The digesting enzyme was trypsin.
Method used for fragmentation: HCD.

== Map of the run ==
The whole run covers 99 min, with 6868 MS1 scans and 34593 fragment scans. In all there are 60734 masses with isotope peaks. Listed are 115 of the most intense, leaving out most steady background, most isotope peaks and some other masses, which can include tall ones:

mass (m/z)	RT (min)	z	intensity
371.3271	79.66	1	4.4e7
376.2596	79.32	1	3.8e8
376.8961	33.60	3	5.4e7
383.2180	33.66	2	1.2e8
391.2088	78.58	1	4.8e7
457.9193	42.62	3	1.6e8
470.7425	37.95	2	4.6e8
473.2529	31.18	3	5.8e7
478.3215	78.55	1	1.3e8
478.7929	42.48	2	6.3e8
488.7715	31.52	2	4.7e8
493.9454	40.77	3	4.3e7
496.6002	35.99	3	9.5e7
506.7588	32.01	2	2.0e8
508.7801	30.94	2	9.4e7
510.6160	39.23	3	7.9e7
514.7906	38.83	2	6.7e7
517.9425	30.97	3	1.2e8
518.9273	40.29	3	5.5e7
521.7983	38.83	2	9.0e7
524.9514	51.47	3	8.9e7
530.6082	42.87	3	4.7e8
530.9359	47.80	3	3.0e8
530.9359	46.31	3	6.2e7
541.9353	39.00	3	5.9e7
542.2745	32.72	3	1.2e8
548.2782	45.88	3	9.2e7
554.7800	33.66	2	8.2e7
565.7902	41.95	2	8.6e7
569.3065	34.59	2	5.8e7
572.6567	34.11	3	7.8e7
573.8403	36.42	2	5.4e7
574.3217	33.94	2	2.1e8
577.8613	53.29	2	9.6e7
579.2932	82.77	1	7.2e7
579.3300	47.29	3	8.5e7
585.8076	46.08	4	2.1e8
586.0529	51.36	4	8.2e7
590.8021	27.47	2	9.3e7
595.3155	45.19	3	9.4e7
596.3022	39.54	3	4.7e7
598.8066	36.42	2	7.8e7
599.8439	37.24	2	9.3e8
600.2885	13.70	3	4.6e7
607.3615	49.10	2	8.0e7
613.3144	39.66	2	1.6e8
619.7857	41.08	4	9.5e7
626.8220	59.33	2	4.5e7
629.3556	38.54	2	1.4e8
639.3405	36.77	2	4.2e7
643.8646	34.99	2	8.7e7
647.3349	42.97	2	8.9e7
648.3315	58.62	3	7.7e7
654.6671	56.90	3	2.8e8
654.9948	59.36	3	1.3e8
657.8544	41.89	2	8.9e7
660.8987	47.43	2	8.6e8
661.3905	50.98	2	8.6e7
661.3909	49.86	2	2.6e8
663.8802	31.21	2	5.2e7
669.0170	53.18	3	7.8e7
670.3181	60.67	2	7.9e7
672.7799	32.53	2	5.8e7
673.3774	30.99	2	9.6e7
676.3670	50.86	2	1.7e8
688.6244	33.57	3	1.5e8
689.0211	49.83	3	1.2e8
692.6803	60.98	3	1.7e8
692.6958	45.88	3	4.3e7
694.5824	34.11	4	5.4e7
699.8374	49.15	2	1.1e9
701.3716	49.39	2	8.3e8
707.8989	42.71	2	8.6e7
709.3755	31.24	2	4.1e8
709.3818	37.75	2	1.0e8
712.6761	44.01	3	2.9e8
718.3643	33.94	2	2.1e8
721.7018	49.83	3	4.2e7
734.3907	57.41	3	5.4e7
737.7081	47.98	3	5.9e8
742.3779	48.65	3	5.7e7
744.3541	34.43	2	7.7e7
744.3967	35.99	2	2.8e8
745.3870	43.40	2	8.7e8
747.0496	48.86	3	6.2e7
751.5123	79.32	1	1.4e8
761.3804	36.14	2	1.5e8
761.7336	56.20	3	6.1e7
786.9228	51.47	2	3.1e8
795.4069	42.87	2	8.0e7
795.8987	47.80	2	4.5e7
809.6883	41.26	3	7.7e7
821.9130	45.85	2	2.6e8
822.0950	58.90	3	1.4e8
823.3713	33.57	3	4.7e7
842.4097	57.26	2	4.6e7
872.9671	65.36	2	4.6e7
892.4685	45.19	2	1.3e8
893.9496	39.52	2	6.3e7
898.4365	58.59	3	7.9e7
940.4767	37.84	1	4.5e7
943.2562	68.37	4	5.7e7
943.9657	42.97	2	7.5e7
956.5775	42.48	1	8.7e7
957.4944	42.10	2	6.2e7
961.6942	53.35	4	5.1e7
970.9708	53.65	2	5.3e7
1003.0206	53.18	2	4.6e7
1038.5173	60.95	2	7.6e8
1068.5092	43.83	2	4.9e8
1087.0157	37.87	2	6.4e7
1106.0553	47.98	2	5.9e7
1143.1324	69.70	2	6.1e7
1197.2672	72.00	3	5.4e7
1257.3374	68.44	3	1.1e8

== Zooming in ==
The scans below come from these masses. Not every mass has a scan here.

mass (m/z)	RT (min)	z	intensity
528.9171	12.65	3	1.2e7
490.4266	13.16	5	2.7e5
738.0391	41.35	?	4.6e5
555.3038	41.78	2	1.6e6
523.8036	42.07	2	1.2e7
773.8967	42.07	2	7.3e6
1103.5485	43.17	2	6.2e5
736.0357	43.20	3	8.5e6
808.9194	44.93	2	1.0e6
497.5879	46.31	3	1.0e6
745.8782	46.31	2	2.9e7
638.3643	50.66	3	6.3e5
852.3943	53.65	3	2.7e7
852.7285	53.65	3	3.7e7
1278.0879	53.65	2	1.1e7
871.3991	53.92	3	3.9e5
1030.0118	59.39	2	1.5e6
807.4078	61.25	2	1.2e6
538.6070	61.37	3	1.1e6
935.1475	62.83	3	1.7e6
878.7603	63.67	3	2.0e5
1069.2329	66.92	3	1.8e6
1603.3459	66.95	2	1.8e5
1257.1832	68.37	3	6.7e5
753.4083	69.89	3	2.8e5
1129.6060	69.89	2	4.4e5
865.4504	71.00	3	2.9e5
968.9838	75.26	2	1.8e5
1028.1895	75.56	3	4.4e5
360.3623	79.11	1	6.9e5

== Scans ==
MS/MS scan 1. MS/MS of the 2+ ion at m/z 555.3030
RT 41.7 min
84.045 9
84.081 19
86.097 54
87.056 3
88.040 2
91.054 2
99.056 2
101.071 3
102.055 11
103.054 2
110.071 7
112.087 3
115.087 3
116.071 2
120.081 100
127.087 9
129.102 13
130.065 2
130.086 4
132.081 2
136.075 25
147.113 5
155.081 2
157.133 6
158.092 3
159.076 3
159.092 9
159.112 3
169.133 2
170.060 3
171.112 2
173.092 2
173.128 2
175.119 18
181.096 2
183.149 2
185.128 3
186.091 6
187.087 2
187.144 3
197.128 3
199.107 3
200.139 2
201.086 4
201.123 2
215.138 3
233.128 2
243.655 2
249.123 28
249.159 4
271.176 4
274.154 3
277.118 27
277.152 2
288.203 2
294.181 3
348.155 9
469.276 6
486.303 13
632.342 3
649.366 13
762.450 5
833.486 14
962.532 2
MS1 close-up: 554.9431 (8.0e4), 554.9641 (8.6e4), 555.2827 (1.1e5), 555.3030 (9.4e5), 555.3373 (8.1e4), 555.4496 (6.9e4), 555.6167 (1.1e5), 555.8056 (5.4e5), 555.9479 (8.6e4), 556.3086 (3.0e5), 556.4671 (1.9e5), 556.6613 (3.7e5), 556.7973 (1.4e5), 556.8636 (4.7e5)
Marked peaks: y(1) = 175.119, y(2) = 288.203, y(4) = 486.303, y(4) 2+ = 243.655, y(5) = 649.366, y(6) = 762.450, y(7) = 833.486, y(8) = 962.532, b(2) = 277.118, b(3) = 348.155, y(1)-NH3 = 158.092, y(2)-NH3 = 271.176, y(4)-NH3 = 469.276, y(5)-NH3 = 632.342, a(2) = 249.123, AI-CO internal = 157.133, PT-CO internal = 171.112, EA-CO internal = 173.092, PT-H2O internal = 181.096, AI internal = 185.128, TL-CO internal = 187.144, TL-H2O internal = 197.128, PT internal = 199.107, EA internal = 201.086, TL internal = 215.138, E-H2O immonium = 84.045, L/I immonium = 86.097, E immonium = 102.055, R-NH3 immonium = 112.087, F immonium = 120.081, Y immonium = 136.075
Best hit: FEAIYPTLR
ID confidence: 99%

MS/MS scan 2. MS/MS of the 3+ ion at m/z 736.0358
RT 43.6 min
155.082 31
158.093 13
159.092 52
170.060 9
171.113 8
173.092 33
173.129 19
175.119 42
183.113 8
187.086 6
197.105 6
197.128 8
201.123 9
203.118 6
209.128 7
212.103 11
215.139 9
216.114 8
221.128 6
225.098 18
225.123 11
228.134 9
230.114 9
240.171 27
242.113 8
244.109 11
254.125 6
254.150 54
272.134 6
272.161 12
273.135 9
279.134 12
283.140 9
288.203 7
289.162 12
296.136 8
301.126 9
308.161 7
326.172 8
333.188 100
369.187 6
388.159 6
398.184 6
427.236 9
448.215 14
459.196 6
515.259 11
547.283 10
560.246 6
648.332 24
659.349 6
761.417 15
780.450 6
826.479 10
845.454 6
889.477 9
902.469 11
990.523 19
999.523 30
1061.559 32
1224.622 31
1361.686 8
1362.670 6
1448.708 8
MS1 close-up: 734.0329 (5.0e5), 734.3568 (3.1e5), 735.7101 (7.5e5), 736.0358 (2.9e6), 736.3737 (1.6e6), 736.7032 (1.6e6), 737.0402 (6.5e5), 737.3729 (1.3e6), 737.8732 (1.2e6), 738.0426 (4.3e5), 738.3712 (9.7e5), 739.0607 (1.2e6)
Marked peaks: y(1) = 175.119, y(3) = 333.188, y(4) = 448.215, y(5) = 547.283, y(6) = 648.332, y(7) = 761.417, y(8) = 889.477, y(9) = 990.523, y(10) = 1061.559, y(11) = 1224.622, y(12) = 1361.686, y(13) = 1448.708, b(2) = 173.092, b(3) = 272.161, y(1)-NH3 = 158.093, b(2)-H2O = 155.082, b(3)-H2O = 254.150, VA internal = 171.113, TV-CO internal = 173.129, TV-H2O internal = 183.113, SH-CO internal = 197.105, LT-H2O internal = 197.128, TV internal = 201.123, TQ-H2O internal = 212.103, LT internal = 215.139, GW-CO internal = 216.114, SH internal = 225.098, VAG internal = 228.134, TQ internal = 230.114, GW internal = 244.109, ASH internal = 296.136, SHY internal = 388.159, ASHY internal = 459.196, W immonium = 159.092
Best hit: ATVAGWTASHYATQLTVDGTR
ID confidence: 99%

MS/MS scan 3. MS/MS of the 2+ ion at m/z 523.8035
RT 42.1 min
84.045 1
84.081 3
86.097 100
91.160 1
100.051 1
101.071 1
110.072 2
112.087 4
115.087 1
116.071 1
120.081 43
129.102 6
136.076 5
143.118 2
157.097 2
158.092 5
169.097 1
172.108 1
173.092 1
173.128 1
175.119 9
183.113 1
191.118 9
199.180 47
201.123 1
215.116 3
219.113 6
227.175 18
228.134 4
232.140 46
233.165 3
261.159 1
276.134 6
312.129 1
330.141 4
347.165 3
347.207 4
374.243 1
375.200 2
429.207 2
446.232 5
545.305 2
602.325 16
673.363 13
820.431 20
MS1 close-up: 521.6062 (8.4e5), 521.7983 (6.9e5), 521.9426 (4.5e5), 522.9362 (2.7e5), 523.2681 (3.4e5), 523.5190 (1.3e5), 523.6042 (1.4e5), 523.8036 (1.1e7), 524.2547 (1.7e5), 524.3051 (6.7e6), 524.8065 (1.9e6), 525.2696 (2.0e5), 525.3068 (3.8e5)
Marked peaks: y(1) = 175.119, y(2) = 232.140, y(3) = 347.165, y(4) = 446.232, y(5) = 545.305, y(6) = 602.325, y(7) = 673.363, y(8) = 820.431, b(2) = 227.175, b(3) = 374.243, y(1)-NH3 = 158.092, y(2)-NH3 = 215.116, y(3)-NH3 = 330.141, y(4)-NH3 = 429.207, a(2) = 199.180, GV-CO internal = 129.102, GV internal = 157.097, FA-CO internal = 191.118, FA internal = 219.113, AGV internal = 228.134, LF-CO internal = 233.165, LF internal = 261.159, FAG internal = 276.134, FAGV internal = 375.200, L/I immonium = 86.097, R-NH3 immonium = 112.087, F immonium = 120.081
Best hit: LLFAGVVDGR
ID confidence: 50%
Runners-up: LIFAGVVDGR (prob. 50%)

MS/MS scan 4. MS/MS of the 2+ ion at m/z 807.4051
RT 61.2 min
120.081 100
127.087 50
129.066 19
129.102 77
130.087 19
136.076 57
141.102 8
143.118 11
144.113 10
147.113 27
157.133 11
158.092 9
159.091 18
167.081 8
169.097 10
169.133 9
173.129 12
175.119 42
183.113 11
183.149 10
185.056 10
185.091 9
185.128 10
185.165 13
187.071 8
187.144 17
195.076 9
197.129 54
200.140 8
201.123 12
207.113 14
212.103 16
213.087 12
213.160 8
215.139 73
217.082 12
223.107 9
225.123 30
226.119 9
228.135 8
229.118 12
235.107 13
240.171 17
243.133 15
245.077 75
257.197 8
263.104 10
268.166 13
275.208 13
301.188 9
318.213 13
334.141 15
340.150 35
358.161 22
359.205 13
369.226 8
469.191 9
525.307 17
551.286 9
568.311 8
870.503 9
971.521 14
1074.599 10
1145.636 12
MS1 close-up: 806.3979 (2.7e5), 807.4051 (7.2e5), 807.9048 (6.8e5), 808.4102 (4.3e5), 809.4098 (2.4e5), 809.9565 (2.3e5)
Marked peaks: no assignments
Best hit: unassigned

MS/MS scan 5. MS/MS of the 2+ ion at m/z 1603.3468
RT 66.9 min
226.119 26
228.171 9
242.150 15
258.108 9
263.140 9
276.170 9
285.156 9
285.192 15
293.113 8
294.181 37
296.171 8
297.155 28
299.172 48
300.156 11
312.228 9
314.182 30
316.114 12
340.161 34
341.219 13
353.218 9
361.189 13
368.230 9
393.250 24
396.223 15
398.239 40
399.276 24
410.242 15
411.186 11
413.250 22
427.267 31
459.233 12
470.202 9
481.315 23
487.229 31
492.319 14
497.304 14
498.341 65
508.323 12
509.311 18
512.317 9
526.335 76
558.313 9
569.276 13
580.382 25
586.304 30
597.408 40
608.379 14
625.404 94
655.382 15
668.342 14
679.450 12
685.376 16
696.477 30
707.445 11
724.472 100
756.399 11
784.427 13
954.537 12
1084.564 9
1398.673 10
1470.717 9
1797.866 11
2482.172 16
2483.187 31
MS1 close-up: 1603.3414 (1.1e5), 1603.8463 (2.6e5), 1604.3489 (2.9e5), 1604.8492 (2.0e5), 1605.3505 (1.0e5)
Marked peaks: y(2) = 294.181, y(3) = 393.250, y(4) = 492.319, y(5) = 655.382, y(6) = 784.427, y(8) = 954.537, y(12) = 1398.673, y(16) = 1797.866, b(3) = 314.182, b(4) = 427.267, b(5) = 526.335, b(6) = 625.404, b(7) = 724.472, y(2)-H2O = 276.170, b(3)-H2O = 296.171, b(3)-NH3 = 297.155, b(4)-NH3 = 410.242, b(5)-H2O = 508.323, b(5)-NH3 = 509.311, b(6)-NH3 = 608.379, b(7)-NH3 = 707.445, a(5) = 498.341, a(6) = 597.408, a(7) = 696.477, PQ internal = 226.119, QL internal = 242.150, EQ internal = 258.108, YV internal = 263.140, EY internal = 293.113, GQL internal = 299.172, VAE internal = 300.156, LVV internal = 312.228, GEE internal = 316.114, PQN internal = 340.161, QLV internal = 341.219, NFV internal = 361.189, GQLV internal = 398.239, PQNF internal = 487.229
Best hit: KGQLVVVPQNFVVAEQAGEEEGLEYVVFK
ID confidence: 90%

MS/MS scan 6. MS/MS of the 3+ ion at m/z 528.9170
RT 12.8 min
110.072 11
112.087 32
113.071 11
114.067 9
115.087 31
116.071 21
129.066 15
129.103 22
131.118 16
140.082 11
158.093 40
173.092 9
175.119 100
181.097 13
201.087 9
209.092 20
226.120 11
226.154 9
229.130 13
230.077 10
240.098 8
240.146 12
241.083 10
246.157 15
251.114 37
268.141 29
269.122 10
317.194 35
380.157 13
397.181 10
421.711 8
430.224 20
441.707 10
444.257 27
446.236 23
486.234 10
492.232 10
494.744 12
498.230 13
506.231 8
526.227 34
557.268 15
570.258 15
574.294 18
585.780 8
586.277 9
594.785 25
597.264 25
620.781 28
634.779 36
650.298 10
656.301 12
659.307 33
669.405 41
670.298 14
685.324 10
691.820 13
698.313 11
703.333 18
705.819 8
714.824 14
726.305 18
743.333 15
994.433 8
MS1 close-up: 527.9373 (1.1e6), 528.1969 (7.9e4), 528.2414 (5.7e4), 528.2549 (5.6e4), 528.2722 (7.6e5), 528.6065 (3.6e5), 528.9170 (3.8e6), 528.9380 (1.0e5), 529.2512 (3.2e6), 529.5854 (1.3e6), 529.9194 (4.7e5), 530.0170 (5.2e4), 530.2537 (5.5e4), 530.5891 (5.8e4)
Marked peaks: y(1) = 175.119, y(2) = 246.157, y(3) = 317.194, y(4) = 446.236, y(5) = 574.294, y(6) = 703.333, y(7) 2+ = 430.224, y(8) 2+ = 494.744, y(10) 2+ = 594.785, y(11) 2+ = 659.307, b(2) = 268.141, b(3) = 397.181, b(4) = 526.227, b(5) = 597.264, b(6) = 726.305, b(7) 2+ = 441.707, b(8) 2+ = 506.231, b(9) 2+ = 570.258, b(10) 2+ = 634.779, b(11) 2+ = 670.298, b(12) 2+ = 705.819, y(1)-NH3 = 158.093, y(2)-NH3 = 229.130, y(5)-NH3 = 557.268, y(6)-H2O = 685.324, y(7)-NH3 2+ = 421.711, y(8)-NH3 2+ = 486.234, y(10)-H2O 2+ = 585.780, y(10)-NH3 2+ = 586.277, y(11)-H2O 2+ = 650.298, b(2)-NH3 = 251.114, b(3)-NH3 = 380.157, a(2) = 240.146, a(4) = 498.230, a(6) = 698.313, EA-CO internal = 173.092, EA internal = 201.087, R-NH3 immonium = 112.087
Best hit: E(-18.01)REEAEREQEAAR
ID confidence: 75%
Runners-up: ERE(-18.01)EAEREQEAAR (prob. 10%)

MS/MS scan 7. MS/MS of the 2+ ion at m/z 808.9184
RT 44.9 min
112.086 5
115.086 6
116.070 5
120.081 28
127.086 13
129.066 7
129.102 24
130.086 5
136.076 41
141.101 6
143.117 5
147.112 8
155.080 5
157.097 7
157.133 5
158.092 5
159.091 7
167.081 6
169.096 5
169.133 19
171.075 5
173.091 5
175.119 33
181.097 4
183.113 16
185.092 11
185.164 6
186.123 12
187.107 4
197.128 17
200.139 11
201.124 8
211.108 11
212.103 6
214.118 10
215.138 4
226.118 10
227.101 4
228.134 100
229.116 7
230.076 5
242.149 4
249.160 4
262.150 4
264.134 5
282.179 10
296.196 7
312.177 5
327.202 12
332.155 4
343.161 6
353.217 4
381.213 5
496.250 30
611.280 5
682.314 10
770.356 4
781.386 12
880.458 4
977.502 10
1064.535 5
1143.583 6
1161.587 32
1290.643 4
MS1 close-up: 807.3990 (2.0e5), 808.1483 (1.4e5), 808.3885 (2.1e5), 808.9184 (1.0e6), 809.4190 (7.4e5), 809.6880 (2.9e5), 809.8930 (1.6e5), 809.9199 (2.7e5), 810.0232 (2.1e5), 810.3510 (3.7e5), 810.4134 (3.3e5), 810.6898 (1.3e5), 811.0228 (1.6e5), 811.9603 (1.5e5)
Marked peaks: y(1) = 175.119, y(2) = 262.150, y(4) = 496.250, y(5) = 611.280, y(6) = 682.314, y(7) = 781.386, y(8) = 880.458, y(9) = 977.502, y(10) = 1064.535, y(11) = 1161.587, b(2) = 228.134, b(3) = 327.202, y(1)-NH3 = 158.092, y(3)-NH3 = 332.155, y(11)-H2O = 1143.583, b(2)-NH3 = 211.108, a(2) = 200.139, PS-CO internal = 157.097, PS-H2O internal = 167.081, PV-CO internal = 169.133, PS internal = 185.092, NV-CO internal = 186.123, PV internal = 197.128, VE-CO internal = 201.124, NV internal = 214.118, EP internal = 227.101, VE internal = 229.116, PVV internal = 296.196, NVE internal = 343.161, PSPV internal = 381.213, R-NH3 immonium = 112.086, F immonium = 120.081
Best hit: LNVEPSPVVADFSSR
ID confidence: 99%

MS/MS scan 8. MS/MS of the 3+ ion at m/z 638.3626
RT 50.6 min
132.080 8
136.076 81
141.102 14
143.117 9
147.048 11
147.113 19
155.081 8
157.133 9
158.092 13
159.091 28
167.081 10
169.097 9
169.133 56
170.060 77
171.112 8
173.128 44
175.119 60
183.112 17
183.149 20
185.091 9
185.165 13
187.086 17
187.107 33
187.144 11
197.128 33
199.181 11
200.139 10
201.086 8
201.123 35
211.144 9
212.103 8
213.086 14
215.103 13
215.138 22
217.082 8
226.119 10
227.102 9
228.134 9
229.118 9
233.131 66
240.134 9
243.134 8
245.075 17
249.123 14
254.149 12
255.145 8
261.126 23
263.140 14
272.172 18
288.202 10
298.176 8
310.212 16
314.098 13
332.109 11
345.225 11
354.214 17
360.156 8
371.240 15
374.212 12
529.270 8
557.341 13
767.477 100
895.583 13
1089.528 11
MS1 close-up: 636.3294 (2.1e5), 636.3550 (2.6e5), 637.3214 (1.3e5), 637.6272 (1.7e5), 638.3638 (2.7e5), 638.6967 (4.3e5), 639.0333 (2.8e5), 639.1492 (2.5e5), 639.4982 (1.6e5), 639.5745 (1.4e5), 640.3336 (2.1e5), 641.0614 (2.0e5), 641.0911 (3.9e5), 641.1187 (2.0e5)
Marked peaks: y(1) = 175.119, y(3) = 371.240, y(5) = 557.341, y(7) = 767.477, b(2) = 261.126, b(3) = 374.212, y(1)-NH3 = 158.092, y(3)-NH3 = 354.214, b(2)-CH4SO = 197.128, b(3)-CH4SO = 310.212, a(2) = 233.131, PLS internal = 298.176, DES-H2O internal = 314.098, DES internal = 332.109
Best hit: M(+15.99)LLTVDESLKPLSVPVR
ID confidence: 90%

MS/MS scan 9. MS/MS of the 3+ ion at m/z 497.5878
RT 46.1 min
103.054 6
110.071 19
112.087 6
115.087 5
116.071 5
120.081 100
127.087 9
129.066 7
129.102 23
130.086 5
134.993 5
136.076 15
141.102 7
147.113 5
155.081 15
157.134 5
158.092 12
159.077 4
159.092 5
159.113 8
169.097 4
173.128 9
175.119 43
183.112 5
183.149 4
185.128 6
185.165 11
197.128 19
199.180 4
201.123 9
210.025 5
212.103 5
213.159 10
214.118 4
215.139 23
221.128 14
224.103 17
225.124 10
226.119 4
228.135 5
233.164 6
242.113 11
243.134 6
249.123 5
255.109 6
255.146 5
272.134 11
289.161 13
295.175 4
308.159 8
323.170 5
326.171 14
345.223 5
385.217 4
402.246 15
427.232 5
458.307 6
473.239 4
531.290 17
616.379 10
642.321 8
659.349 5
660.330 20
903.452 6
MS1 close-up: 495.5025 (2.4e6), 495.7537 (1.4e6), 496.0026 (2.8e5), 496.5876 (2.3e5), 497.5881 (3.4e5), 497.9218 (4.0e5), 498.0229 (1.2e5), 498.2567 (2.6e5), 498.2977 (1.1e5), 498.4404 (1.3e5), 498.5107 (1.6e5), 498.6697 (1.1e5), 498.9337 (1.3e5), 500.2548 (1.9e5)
Marked peaks: y(1) = 175.119, y(2) = 289.161, y(3) = 402.246, y(4) = 531.290, y(5) = 660.330, y(8) = 903.452, b(2) = 243.134, y(1)-NH3 = 158.092, y(2)-NH3 = 272.134, y(3)-NH3 = 385.217, y(5)-H2O = 642.321, b(2)-H2O = 225.124, b(3)-H2O = 326.171, b(4)-H2O = 473.239, a(2) = 215.139, PG-CO internal = 127.087, PG internal = 155.081, TF-CO internal = 221.128, PGS-H2O internal = 224.103, IN internal = 228.135, PGS internal = 242.113, TF internal = 249.123, R-NH3 immonium = 112.087, F immonium = 120.081
Best hit: ELTFPGSVQ(+0.98)EINR
ID confidence: 98%

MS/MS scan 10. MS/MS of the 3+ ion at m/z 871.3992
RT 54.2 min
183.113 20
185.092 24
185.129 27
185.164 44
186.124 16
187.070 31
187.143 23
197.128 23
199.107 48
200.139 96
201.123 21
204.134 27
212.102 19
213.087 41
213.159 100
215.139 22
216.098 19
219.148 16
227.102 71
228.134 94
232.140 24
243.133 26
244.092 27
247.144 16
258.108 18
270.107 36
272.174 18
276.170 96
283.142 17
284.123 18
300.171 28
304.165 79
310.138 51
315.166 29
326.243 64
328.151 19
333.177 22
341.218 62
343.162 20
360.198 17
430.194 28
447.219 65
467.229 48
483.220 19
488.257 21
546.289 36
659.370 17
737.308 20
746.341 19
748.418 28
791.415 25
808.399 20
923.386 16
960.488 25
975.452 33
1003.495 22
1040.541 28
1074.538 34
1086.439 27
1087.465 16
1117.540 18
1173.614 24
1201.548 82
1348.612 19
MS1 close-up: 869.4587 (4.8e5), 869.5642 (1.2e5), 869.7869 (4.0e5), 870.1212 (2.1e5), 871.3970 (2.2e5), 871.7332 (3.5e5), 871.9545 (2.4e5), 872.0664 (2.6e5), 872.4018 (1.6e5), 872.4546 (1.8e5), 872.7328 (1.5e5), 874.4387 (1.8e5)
Marked peaks: y(2) = 232.140, y(3) = 360.198, y(4) = 488.257, y(6) = 746.341, y(8) = 975.452, y(10) = 1201.548, y(11) = 1348.612, b(2) = 304.165, b(3) = 467.229, b(7) = 808.399, y(9)-NH3 = 1087.465, b(10)-H2O = 1117.540, a(2) = 276.170, LGG internal = 228.134, PET-H2O internal = 310.138, PET internal = 328.151
Best hit: (+57.02)-VFYLGGNPETEFPETQEEQQGR
ID confidence: 35%

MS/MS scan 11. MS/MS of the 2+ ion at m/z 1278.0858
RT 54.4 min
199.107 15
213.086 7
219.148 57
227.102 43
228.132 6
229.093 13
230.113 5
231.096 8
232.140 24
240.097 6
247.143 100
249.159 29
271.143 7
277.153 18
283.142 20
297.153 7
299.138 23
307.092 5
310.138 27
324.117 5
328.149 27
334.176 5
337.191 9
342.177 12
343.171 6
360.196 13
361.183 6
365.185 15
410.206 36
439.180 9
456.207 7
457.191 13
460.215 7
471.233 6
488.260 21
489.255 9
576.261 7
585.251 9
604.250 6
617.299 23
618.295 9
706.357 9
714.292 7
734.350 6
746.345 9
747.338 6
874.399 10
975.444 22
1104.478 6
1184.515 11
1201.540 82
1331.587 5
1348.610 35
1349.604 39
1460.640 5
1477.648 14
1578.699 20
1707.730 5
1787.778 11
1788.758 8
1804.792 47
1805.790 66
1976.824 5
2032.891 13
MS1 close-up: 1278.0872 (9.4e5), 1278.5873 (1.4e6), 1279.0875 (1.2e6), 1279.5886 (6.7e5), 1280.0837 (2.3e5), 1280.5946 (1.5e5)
Marked peaks: y(2) = 232.140, y(3) = 360.196, y(4) = 488.260, y(5) = 617.299, y(6) = 746.345, y(7) = 874.399, y(8) = 975.444, y(10) = 1201.540, y(11) = 1348.610, y(12) = 1477.648, y(13) = 1578.699, y(14) = 1707.730, y(15) = 1804.792, y(18) = 2032.891, b(2) = 247.143, b(3) = 410.206, y(3)-NH3 = 343.171, y(4)-NH3 = 471.233, y(10)-NH3 = 1184.515, y(11)-NH3 = 1331.587, y(15)-NH3 = 1787.778, b(7)-NH3 = 734.350, a(2) = 219.148, PE-CO internal = 199.107, ET-H2O internal = 213.086, PE internal = 227.102, LGG internal = 228.132, GGN internal = 229.093, TQ internal = 230.113, ET internal = 231.096, YL-CO internal = 249.159, YL internal = 277.153, PET-H2O internal = 310.138, PET internal = 328.149, YLG internal = 334.176, LGGN internal = 342.177, PETQ internal = 456.207, PETE internal = 457.191, PETQE internal = 585.251, PETQEE internal = 714.292, y(11) 13C = 1349.604, y(15) 13C = 1805.790
Best hit: VFYLGGNPETEFPETQEEQQGR
ID confidence: 99%

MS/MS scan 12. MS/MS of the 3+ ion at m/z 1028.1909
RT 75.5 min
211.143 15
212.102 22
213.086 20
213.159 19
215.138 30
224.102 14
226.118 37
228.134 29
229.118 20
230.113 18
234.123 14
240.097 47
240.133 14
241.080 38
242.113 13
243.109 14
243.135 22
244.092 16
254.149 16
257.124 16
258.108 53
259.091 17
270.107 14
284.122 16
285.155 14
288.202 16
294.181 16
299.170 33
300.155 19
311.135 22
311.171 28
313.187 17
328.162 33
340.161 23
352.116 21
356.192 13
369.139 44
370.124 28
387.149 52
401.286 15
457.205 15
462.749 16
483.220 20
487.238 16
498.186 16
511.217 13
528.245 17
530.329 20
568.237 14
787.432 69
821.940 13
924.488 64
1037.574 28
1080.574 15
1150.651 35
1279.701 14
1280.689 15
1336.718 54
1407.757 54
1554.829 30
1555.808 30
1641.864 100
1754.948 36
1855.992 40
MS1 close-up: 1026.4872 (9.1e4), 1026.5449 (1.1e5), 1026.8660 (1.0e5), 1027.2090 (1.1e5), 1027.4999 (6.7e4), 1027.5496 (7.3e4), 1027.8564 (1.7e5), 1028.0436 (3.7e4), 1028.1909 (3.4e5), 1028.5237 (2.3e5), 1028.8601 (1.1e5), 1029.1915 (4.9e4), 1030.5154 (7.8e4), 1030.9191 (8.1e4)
Marked peaks: y(2) = 288.202, y(3) = 401.286, y(4) = 530.329, y(7) = 787.432, y(8) = 924.488, y(8) 2+ = 462.749, y(9) = 1037.574, y(10) = 1150.651, y(11) = 1279.701, y(12) = 1336.718, y(13) = 1407.757, y(14) = 1554.829, y(15) = 1641.864, y(16) = 1754.948, y(17) = 1855.992, b(3) = 328.162, b(4) = 457.205, b(3)-NH3 = 311.135, b(5)-H2O = 568.237, LT internal = 215.138, NL internal = 228.134, QE-CO internal = 230.113, QE-H2O internal = 240.097, EE-H2O internal = 241.080, GAN internal = 243.109, EI internal = 243.135, DGA internal = 244.092, QQ internal = 257.124, QE internal = 258.108, EE internal = 259.091, ANL internal = 299.170, EIG internal = 300.155, GANL internal = 356.192, QEE-H2O internal = 369.139, QEE internal = 387.149
Best hit: AQQEEIGDGANLTISFAGELLHGAEELIR isolated at M+1
ID confidence: 98%

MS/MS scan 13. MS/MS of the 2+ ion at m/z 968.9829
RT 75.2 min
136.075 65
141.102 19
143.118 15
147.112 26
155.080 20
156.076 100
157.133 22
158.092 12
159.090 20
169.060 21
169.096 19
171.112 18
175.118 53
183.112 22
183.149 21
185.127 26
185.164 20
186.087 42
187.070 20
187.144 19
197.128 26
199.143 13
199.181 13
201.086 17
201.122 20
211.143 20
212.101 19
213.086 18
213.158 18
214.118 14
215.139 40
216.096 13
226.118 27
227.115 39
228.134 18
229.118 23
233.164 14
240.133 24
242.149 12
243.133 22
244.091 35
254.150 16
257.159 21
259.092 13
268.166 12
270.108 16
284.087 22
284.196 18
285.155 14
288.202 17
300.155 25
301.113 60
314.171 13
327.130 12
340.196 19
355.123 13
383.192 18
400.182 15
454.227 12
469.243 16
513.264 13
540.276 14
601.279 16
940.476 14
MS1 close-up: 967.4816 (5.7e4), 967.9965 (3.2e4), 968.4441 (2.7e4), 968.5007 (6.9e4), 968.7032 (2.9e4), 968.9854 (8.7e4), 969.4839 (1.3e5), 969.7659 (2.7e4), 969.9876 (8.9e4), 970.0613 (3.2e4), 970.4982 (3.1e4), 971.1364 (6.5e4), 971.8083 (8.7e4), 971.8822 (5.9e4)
Marked peaks: y(1) = 156.076, y(2) = 227.115, y(3) = 340.196, y(4) = 469.243, y(5) = 540.276, y(9) = 940.476, b(2) = 186.087, b(3) = 301.113, b(2)-NH3 = 169.060, b(3)-NH3 = 284.087, b(4)-NH3 = 355.123, a(2) = 158.092, GGV internal = 214.118, AIG internal = 242.149, DAG internal = 244.091, AGGV internal = 285.155, LDA internal = 300.155, IAE internal = 314.171
Best hit: GQDAGGVLDAIGETIAEIAH
ID confidence: 75%

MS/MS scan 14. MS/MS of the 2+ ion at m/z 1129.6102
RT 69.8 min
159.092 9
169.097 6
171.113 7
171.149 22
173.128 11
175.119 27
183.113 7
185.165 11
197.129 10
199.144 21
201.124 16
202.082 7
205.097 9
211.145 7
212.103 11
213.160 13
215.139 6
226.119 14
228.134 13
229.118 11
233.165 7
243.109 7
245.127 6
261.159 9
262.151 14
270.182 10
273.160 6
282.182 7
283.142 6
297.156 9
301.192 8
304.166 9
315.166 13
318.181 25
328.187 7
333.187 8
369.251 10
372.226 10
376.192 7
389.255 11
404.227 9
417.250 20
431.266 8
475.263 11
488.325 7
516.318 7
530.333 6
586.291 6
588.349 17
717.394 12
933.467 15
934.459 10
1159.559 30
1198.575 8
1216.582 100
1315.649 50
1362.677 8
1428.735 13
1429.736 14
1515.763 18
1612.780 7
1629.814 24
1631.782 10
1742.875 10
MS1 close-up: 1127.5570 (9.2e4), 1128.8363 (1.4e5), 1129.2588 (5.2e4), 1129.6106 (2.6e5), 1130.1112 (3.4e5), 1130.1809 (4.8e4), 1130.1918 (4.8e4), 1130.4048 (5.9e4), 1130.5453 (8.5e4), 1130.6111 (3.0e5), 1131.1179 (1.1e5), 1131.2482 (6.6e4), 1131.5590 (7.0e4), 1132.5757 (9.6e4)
Marked peaks: y(1) = 175.119, y(2) = 262.151, y(3) = 333.187, y(4) = 404.227, y(5) = 475.263, y(6) = 588.349, y(7) = 717.394, y(9) = 933.467, y(11) = 1159.559, y(12) = 1216.582, y(13) = 1315.649, y(14) = 1428.735, y(15) = 1515.763, y(16) = 1629.814, y(17) = 1742.875, b(2) = 199.144, b(4) = 369.251, b(5) = 516.318, y(2)-NH3 = 245.127, y(12)-H2O = 1198.575, y(16)-NH3 = 1612.780, a(2) = 171.149, a(5) = 488.325, LG internal = 171.113, SL-CO internal = 173.128, SL-H2O internal = 183.113, VL-CO internal = 185.165, SL internal = 201.124, NS internal = 202.082, GF internal = 205.097, VL internal = 213.160, LN internal = 228.134, FL-CO internal = 233.165, FL internal = 261.159, VLG internal = 270.182, LNS-H2O internal = 297.156, LNS internal = 315.166, LGF internal = 318.181, VLGF internal = 417.250, LGFL internal = 431.266, y(14) 13C = 1429.736
Best hit: VVLGFLNSLVGPESEELAAASR
ID confidence: 99%

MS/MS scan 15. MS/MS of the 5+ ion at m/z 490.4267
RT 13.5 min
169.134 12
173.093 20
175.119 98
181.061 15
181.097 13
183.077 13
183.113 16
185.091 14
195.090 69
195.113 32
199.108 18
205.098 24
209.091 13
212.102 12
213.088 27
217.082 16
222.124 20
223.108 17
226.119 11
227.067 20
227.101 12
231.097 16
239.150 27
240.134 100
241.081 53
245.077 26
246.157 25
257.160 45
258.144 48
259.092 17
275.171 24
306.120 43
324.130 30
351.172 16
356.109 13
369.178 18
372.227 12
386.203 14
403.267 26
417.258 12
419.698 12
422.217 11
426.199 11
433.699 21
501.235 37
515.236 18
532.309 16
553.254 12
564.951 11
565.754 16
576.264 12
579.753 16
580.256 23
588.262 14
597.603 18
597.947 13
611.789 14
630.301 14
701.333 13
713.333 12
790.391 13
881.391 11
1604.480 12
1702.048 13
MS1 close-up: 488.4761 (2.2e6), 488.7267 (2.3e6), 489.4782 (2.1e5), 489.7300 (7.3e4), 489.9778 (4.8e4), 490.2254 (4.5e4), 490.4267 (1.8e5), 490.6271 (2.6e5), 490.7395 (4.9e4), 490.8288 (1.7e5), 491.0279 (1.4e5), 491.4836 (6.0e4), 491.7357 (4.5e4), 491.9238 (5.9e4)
Marked peaks: y(2) = 275.171, y(3) = 403.267, y(4) = 532.309, y(6) = 790.391, b(2) = 195.090, b(3) = 324.130, b(7) 2+ = 433.699, b(8) 2+ = 515.236, b(9) 2+ = 579.753, y(2)-H2O = 257.160, y(2)-NH3 = 258.144, y(11)-H2O 2+ = 701.333, b(3)-H2O = 306.120, EKQ internal = 386.203, b(9) 2+ 13C = 580.256
Best hit: HGEW(+15.99)RPSYEKQEDEEEKQK
ID confidence: 70%
Runners-up: HGEWRP(+15.99)SYEKQEDEEEKQK (prob. 5%)

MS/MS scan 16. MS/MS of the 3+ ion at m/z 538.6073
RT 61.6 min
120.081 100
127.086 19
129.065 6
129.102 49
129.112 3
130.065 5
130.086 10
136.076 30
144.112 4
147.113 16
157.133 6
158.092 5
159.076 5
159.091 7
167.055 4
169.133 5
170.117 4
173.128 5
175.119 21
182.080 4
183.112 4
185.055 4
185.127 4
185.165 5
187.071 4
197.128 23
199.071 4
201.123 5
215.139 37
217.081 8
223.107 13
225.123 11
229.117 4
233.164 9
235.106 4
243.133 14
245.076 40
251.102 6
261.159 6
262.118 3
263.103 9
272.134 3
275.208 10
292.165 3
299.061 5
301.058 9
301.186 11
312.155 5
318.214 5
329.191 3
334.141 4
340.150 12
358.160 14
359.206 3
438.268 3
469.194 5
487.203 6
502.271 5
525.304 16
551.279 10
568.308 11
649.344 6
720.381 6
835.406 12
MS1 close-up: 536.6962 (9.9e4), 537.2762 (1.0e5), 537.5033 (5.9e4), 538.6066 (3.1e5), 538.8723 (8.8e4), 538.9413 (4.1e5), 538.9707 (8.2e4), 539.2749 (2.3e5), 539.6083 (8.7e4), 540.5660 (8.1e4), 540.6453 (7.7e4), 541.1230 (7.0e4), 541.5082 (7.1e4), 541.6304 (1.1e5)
Marked peaks: y(1) = 147.113, y(2) = 318.214, y(4) = 568.308, b(2) = 243.133, b(3) = 358.160, b(4) = 487.203, y(1)-H2O = 129.102, y(1)-NH3 = 130.086, y(2)-NH3 = 301.186, y(4)-NH3 = 551.279, b(2)-H2O = 225.123, b(3)-H2O = 340.150, b(4)-H2O = 469.194, a(2) = 215.139, AI-CO internal = 157.133, DA-CO internal = 159.076, IS-CO internal = 173.128, IS-H2O internal = 183.112, AI internal = 185.127, DA internal = 187.071, IS internal = 201.123, DE-CO internal = 217.081, SY-CO internal = 223.107, ID internal = 229.117, IF-CO internal = 233.164, FD-CO internal = 235.106, DE internal = 245.076, SY internal = 251.102, IF internal = 261.159, FD internal = 263.103, FDA internal = 334.141, F immonium = 120.081, Y immonium = 136.076
Best hit: EIDEIFDAISYK(+43.01)K
ID confidence: 85%

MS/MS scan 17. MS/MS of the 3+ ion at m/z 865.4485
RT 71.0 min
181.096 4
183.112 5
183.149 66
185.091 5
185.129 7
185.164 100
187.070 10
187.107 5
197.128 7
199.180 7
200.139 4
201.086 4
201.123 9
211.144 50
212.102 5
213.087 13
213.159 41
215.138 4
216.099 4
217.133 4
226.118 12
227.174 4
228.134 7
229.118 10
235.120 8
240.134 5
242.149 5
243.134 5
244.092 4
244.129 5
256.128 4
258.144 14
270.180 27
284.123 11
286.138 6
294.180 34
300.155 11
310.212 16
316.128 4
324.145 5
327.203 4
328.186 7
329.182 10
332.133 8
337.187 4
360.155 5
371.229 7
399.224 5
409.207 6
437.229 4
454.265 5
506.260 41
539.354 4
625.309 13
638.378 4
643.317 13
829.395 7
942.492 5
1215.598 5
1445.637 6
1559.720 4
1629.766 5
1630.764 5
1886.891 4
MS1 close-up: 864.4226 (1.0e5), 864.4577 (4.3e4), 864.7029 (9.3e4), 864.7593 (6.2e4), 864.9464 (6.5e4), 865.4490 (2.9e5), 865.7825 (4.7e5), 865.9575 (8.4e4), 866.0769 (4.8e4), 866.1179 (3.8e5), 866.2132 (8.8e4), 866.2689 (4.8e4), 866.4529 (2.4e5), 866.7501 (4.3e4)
Marked peaks: y(2) = 294.180, y(3) = 409.207, y(4) = 506.260, y(5) = 643.317, y(6) = 829.395, y(7) = 942.492, y(9) = 1215.598, y(11) = 1445.637, y(13) = 1629.766, y(16) = 1886.891, b(2) = 213.159, b(3) = 270.180, b(4) = 399.224, y(5)-H2O = 625.309, a(2) = 185.164, a(4) = 371.229, PI-CO internal = 183.149, PD-CO internal = 185.091, LA internal = 185.129, GE internal = 187.070, VS internal = 187.107, LD-CO internal = 201.123, PI internal = 211.144, PD internal = 213.087, VSG-H2O internal = 226.118, LD internal = 229.118, HP internal = 235.120, SGL-H2O internal = 240.134, GLA internal = 242.149, VSG internal = 244.129, SGL internal = 258.144, GEP internal = 284.123, IGE internal = 300.155, PIV internal = 310.212, WH internal = 324.145, SGLA internal = 329.182, PDF internal = 360.155, LWH internal = 437.229, PIVSG internal = 454.265, y(13) 13C = 1630.764
Best hit: VIGEPIVSGLALDDSWLWHPDFK
ID confidence: 99%

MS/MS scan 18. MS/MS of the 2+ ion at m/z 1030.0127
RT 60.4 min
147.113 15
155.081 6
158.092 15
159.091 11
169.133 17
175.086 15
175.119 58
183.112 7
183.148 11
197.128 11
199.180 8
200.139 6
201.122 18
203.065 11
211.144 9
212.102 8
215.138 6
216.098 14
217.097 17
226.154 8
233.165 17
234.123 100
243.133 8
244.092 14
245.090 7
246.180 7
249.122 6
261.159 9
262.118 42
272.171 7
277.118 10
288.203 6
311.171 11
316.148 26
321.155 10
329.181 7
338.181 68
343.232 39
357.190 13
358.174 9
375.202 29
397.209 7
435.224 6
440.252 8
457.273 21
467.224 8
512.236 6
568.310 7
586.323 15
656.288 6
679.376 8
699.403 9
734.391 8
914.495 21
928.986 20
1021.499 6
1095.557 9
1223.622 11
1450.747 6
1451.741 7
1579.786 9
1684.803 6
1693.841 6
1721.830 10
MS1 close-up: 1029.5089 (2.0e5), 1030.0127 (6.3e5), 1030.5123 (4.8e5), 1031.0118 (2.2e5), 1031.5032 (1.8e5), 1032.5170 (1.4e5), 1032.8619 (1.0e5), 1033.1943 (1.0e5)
Marked peaks: y(1) = 175.119, y(2) = 338.181, y(3) = 467.224, y(5) = 679.376, y(11) 2+ = 734.391, y(14) 2+ = 928.986, b(2) = 203.065, b(3) = 316.148, b(14) = 1721.830, y(1)-NH3 = 158.092, y(2)-NH3 = 321.155, y(8)-NH3 = 1095.557, y(9)-NH3 = 1223.622, y(11)-NH3 = 1450.747, y(12)-NH3 = 1579.786, a(14) = 1693.841, prec-NH3 2+ = 1021.499, y(11)-NH3 13C = 1451.741
Best hit: SDLFENLQNYRLVEYR
ID confidence: 90%

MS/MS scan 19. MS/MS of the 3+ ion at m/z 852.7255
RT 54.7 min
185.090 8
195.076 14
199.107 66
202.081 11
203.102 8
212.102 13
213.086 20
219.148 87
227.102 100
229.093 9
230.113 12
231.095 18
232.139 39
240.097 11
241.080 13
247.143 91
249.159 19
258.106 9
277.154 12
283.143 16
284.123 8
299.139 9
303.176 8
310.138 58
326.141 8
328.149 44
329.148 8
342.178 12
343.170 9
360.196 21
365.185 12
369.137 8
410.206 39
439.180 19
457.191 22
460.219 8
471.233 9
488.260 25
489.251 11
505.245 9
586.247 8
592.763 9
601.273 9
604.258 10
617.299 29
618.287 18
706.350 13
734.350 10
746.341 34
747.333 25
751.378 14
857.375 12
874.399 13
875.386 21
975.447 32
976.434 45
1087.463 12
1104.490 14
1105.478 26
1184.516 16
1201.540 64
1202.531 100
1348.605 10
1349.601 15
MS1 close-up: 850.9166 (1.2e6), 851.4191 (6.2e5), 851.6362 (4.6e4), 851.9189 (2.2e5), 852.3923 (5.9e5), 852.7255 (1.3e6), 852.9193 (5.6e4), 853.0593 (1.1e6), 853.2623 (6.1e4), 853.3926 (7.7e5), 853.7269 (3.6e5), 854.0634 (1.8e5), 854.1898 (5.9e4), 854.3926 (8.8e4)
Marked peaks: y(2) = 232.139, y(3) = 360.196, y(4) = 488.260, y(5) = 617.299, y(6) = 746.341, y(7) = 874.399, y(8) = 975.447, y(9) = 1104.490, y(10) = 1201.540, y(10) 2+ = 601.273, y(11) = 1348.605, b(2) = 247.143, b(3) = 410.206, b(7) = 751.378, y(3)-NH3 = 343.170, y(4)-NH3 = 471.233, y(7)-NH3 = 857.375, y(9)-NH3 = 1087.463, y(10)-NH3 = 1184.516, y(10)-NH3 2+ = 592.763, b(7)-NH3 = 734.350, a(2) = 219.148, PE-CO internal = 199.107, ET-CO internal = 203.102, NP internal = 212.102, ET-H2O internal = 213.086, PE internal = 227.102, GGN internal = 229.093, TQ internal = 230.113, ET internal = 231.095, QE-H2O internal = 240.097, YL-CO internal = 249.159, QE internal = 258.106, YL internal = 277.154, PET-H2O internal = 310.138, PET internal = 328.149, LGGN internal = 342.178, PETE internal = 457.191, PETEF internal = 604.258, y(11) 13C = 1349.601
Best hit: VFYLGGNPETEFPETQEEQQGR isolated at M+1
ID confidence: 40%
Runners-up: VFYLGGNPETEFPETQ(+0.98)EEQQGR (prob. 40%)

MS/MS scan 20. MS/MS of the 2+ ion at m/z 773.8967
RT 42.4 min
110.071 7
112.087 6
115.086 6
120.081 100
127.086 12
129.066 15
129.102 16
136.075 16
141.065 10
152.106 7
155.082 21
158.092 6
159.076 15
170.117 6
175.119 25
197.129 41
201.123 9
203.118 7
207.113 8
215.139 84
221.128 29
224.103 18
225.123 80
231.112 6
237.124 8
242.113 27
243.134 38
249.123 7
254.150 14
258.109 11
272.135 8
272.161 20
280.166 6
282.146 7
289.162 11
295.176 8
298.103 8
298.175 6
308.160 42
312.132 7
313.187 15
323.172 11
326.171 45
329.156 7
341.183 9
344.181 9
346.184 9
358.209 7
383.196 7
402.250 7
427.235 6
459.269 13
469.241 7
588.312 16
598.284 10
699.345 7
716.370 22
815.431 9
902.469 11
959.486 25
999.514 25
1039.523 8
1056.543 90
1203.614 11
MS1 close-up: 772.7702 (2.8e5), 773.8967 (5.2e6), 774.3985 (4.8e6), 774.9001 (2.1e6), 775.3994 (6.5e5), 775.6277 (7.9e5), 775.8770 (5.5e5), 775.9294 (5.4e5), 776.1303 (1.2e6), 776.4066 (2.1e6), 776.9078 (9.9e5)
Against scan 9, this peptide measures about 56.04 Da heavier. Recurring here: that scan's b(2), y(1), y(2) and y(3). Moved by the same mass: scan 9's y(5) to 716.370.
Marked peaks: y(1) = 175.119, y(2) = 289.162, y(3) = 402.250, y(5) = 716.370, y(6) = 815.431, y(7) = 902.469, y(9) = 1056.543, y(10) = 1203.614, b(2) = 243.134, b(3) = 344.181, b(5) = 588.312, b(9) = 959.486, y(1)-NH3 = 158.092, y(2)-NH3 = 272.135, y(5)-NH3 = 699.345, y(9)-NH3 = 1039.523, b(2)-H2O = 225.123, b(3)-H2O = 326.171, a(2) = 215.139, PG-CO internal = 127.086, PG internal = 155.082, TF-CO internal = 221.128, PGS-H2O internal = 224.103, TF-H2O internal = 231.112, PGS internal = 242.113, TF internal = 249.123, PGSV internal = 341.183, PGSVQ internal = 469.241, R-NH3 immonium = 112.087, F immonium = 120.081
Best hit: ELTFPGSVQE(+57.02)INR
ID confidence: 60%

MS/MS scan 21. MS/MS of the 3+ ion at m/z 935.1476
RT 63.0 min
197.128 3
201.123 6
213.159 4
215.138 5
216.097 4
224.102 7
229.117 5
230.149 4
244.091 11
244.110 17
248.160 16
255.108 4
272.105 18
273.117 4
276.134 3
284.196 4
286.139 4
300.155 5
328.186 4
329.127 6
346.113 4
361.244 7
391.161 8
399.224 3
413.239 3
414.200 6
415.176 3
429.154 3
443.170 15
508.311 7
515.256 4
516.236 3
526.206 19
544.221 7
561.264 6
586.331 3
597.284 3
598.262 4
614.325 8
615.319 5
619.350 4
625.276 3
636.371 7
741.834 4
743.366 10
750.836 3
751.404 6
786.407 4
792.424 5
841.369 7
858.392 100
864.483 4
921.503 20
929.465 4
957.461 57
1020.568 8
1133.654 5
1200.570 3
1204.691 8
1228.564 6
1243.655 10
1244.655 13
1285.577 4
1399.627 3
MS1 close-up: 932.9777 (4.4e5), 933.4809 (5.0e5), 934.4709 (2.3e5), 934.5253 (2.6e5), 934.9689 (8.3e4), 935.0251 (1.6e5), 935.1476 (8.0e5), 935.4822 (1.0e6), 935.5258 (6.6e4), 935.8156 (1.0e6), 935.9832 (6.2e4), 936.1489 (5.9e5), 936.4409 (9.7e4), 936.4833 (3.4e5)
Marked peaks: y(2) = 248.160, y(3) = 361.244, y(4) = 508.311, y(5) = 636.371, y(6) = 751.404, y(7) = 864.483, y(8) = 921.503, y(9) = 1020.568, y(10) = 1133.654, y(11) = 1204.691, b(4) = 515.256, b(5) = 614.325, b(6) = 743.366, b(7) = 858.392, b(8) = 957.461, b(10) = 1228.564, b(11) = 1285.577, b(12) = 1399.627, b(13) 2+ = 750.836, y(2)-H2O = 230.149, y(5)-NH3 = 619.350, b(7)-NH3 = 841.369, b(13)-H2O 2+ = 741.834, a(5) = 586.331, a(10) = 1200.570, prec-NH3 3+ = 929.465, VP internal = 197.128, TV internal = 201.123, LV internal = 213.159, IT internal = 215.138, NT internal = 216.097, VE internal = 229.117, DQ internal = 244.091, PC(+71.04)-CO internal = 244.110, GNT-H2O internal = 255.108, PC(+71.04) internal = 272.105, GNT internal = 273.117, QF internal = 276.134, VAL internal = 284.196, GLD internal = 286.139, PC(+71.04)G internal = 329.127, DQF internal = 391.161, GLDQ internal = 414.200, PC(+71.04)GN internal = 443.170, PC(+71.04)GNT internal = 544.221
Best hit: RQETVEDVPC(+71.04)GNTVALVGLDQFITK
ID confidence: 75%

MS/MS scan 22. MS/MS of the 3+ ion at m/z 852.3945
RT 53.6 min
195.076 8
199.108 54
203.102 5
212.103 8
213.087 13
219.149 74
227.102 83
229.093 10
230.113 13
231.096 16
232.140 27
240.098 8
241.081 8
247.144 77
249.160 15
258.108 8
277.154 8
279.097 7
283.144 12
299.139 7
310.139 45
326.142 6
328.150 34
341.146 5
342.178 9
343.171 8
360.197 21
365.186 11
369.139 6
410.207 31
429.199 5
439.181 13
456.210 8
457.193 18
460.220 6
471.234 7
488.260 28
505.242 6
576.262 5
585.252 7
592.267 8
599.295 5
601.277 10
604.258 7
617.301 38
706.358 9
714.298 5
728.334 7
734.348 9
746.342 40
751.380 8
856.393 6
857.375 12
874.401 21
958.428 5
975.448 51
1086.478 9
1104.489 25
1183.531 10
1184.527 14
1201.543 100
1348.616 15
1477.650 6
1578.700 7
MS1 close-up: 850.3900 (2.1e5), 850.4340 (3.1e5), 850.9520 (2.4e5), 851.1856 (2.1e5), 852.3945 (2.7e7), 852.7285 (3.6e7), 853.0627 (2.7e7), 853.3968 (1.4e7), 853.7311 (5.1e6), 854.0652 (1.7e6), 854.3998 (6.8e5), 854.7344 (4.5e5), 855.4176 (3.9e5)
Same neutral mass as scan 11, at another charge. Shared peaks include scan 11's y(5), y(6), y(7), y(8), y(10), y(11), y(12) and y(13).
Marked peaks: y(2) = 232.140, y(3) = 360.197, y(4) = 488.260, y(5) = 617.301, y(6) = 746.342, y(7) = 874.401, y(8) = 975.448, y(9) = 1104.489, y(10) = 1201.543, y(10) 2+ = 601.277, y(11) = 1348.616, y(12) = 1477.650, y(13) = 1578.700, b(2) = 247.144, b(3) = 410.207, b(7) = 751.380, y(3)-NH3 = 343.171, y(4)-NH3 = 471.234, y(5)-H2O = 599.295, y(6)-H2O = 728.334, y(7)-H2O = 856.393, y(7)-NH3 = 857.375, y(8)-NH3 = 958.428, y(9)-H2O = 1086.478, y(10)-H2O = 1183.531, y(10)-NH3 = 1184.527, y(10)-H2O 2+ = 592.267, b(7)-NH3 = 734.348, a(2) = 219.149, PE-CO internal = 199.108, ET-CO internal = 203.102, NP internal = 212.103, ET-H2O internal = 213.087, PE internal = 227.102, GGN internal = 229.093, TQ internal = 230.113, ET internal = 231.096, QE-H2O internal = 240.098, YL-CO internal = 249.160, QE internal = 258.108, YL internal = 277.154, PET-H2O internal = 310.139, PET internal = 328.150, NPE internal = 341.146, LGGN internal = 342.178, PETQ internal = 456.210, PETE internal = 457.193, PETQE internal = 585.252, PETEF internal = 604.258, PETQEE internal = 714.298
Best hit: VFYLGGNPETEFPETQEEQQGR
ID confidence: 99%

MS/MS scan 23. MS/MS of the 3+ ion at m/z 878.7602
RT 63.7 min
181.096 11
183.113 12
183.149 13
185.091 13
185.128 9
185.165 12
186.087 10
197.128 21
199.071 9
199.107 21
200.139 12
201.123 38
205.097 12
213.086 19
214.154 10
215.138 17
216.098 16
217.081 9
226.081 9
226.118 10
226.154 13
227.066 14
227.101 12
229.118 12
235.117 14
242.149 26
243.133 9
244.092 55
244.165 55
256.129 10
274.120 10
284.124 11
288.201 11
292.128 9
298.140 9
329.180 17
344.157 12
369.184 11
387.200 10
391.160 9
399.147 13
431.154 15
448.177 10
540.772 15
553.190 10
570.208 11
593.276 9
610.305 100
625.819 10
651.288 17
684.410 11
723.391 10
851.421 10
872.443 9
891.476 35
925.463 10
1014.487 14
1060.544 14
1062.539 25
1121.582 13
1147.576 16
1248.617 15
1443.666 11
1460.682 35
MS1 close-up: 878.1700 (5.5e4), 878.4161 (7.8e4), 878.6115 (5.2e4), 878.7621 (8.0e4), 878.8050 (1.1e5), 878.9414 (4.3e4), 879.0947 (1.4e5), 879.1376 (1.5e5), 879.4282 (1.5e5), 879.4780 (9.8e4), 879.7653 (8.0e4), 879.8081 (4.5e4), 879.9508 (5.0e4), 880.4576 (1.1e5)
Marked peaks: y(5) = 610.305, y(6) = 723.391, y(8) = 891.476, y(10) = 1062.539, y(12) = 1248.617, y(14) = 1460.682, y(16) 2+ = 851.421, b(2) = 244.092, b(3) = 391.160, b(4) = 448.177, y(5)-NH3 = 593.276, y(14)-NH3 = 1443.666, b(2)-H2O = 226.081, b(2)-NH3 = 227.066, b(4)-NH3 = 431.154, a(2) = 216.098, PDA internal = 284.124, SIQ internal = 329.180, WSI internal = 387.200, PDAD internal = 399.147
Best hit: DQFGVWSIQIPDADGNPAIPHNSR
ID confidence: 90%

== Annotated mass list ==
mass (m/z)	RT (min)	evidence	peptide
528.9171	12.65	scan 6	E(-18.01)REEAEREQEAAR (site uncertain)
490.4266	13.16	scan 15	HGEW(+15.99)RPSYEKQEDEEEKQK (uncertain)
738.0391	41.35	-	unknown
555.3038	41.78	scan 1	FEAIYPTLR
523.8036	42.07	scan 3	LLFAGVVDGR (I or L uncertain)
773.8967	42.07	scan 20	ELTFPGSVQE(+57.02)INR (uncertain)
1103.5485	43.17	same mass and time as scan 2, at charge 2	ATVAGWTASHYATQLTVDGTR
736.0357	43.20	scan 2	ATVAGWTASHYATQLTVDGTR
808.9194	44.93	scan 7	LNVEPSPVVADFSSR
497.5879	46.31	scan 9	ELTFPGSVQ(+0.98)EINR
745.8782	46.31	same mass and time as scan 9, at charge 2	ELTFPGSVQ(+0.98)EINR
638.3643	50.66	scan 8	M(+15.99)LLTVDESLKPLSVPVR
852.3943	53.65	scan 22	VFYLGGNPETEFPETQEEQQGR
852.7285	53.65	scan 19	VFYLGGNPETEFPETQEEQQGR isolated at M+1 (modification uncertain)
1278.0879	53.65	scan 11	VFYLGGNPETEFPETQEEQQGR
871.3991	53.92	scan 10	(+57.02)-VFYLGGNPETEFPETQEEQQGR (only a guess)
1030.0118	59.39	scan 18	SDLFENLQNYRLVEYR
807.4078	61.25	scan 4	unknown
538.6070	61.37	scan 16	EIDEIFDAISYK(+43.01)K
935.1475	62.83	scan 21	RQETVEDVPC(+71.04)GNTVALVGLDQFITK (uncertain)
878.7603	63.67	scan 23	DQFGVWSIQIPDADGNPAIPHNSR
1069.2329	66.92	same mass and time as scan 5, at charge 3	KGQLVVVPQNFVVAEQAGEEEGLEYVVFK
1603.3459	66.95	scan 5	KGQLVVVPQNFVVAEQAGEEEGLEYVVFK
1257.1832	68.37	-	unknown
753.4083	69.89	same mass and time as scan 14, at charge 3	VVLGFLNSLVGPESEELAAASR
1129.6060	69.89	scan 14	VVLGFLNSLVGPESEELAAASR
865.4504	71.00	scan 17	VIGEPIVSGLALDDSWLWHPDFK
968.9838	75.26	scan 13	GQDAGGVLDAIGETIAEIAH (uncertain)
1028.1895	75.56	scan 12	AQQEEIGDGANLTISFAGELLHGAEELIR isolated at M+1
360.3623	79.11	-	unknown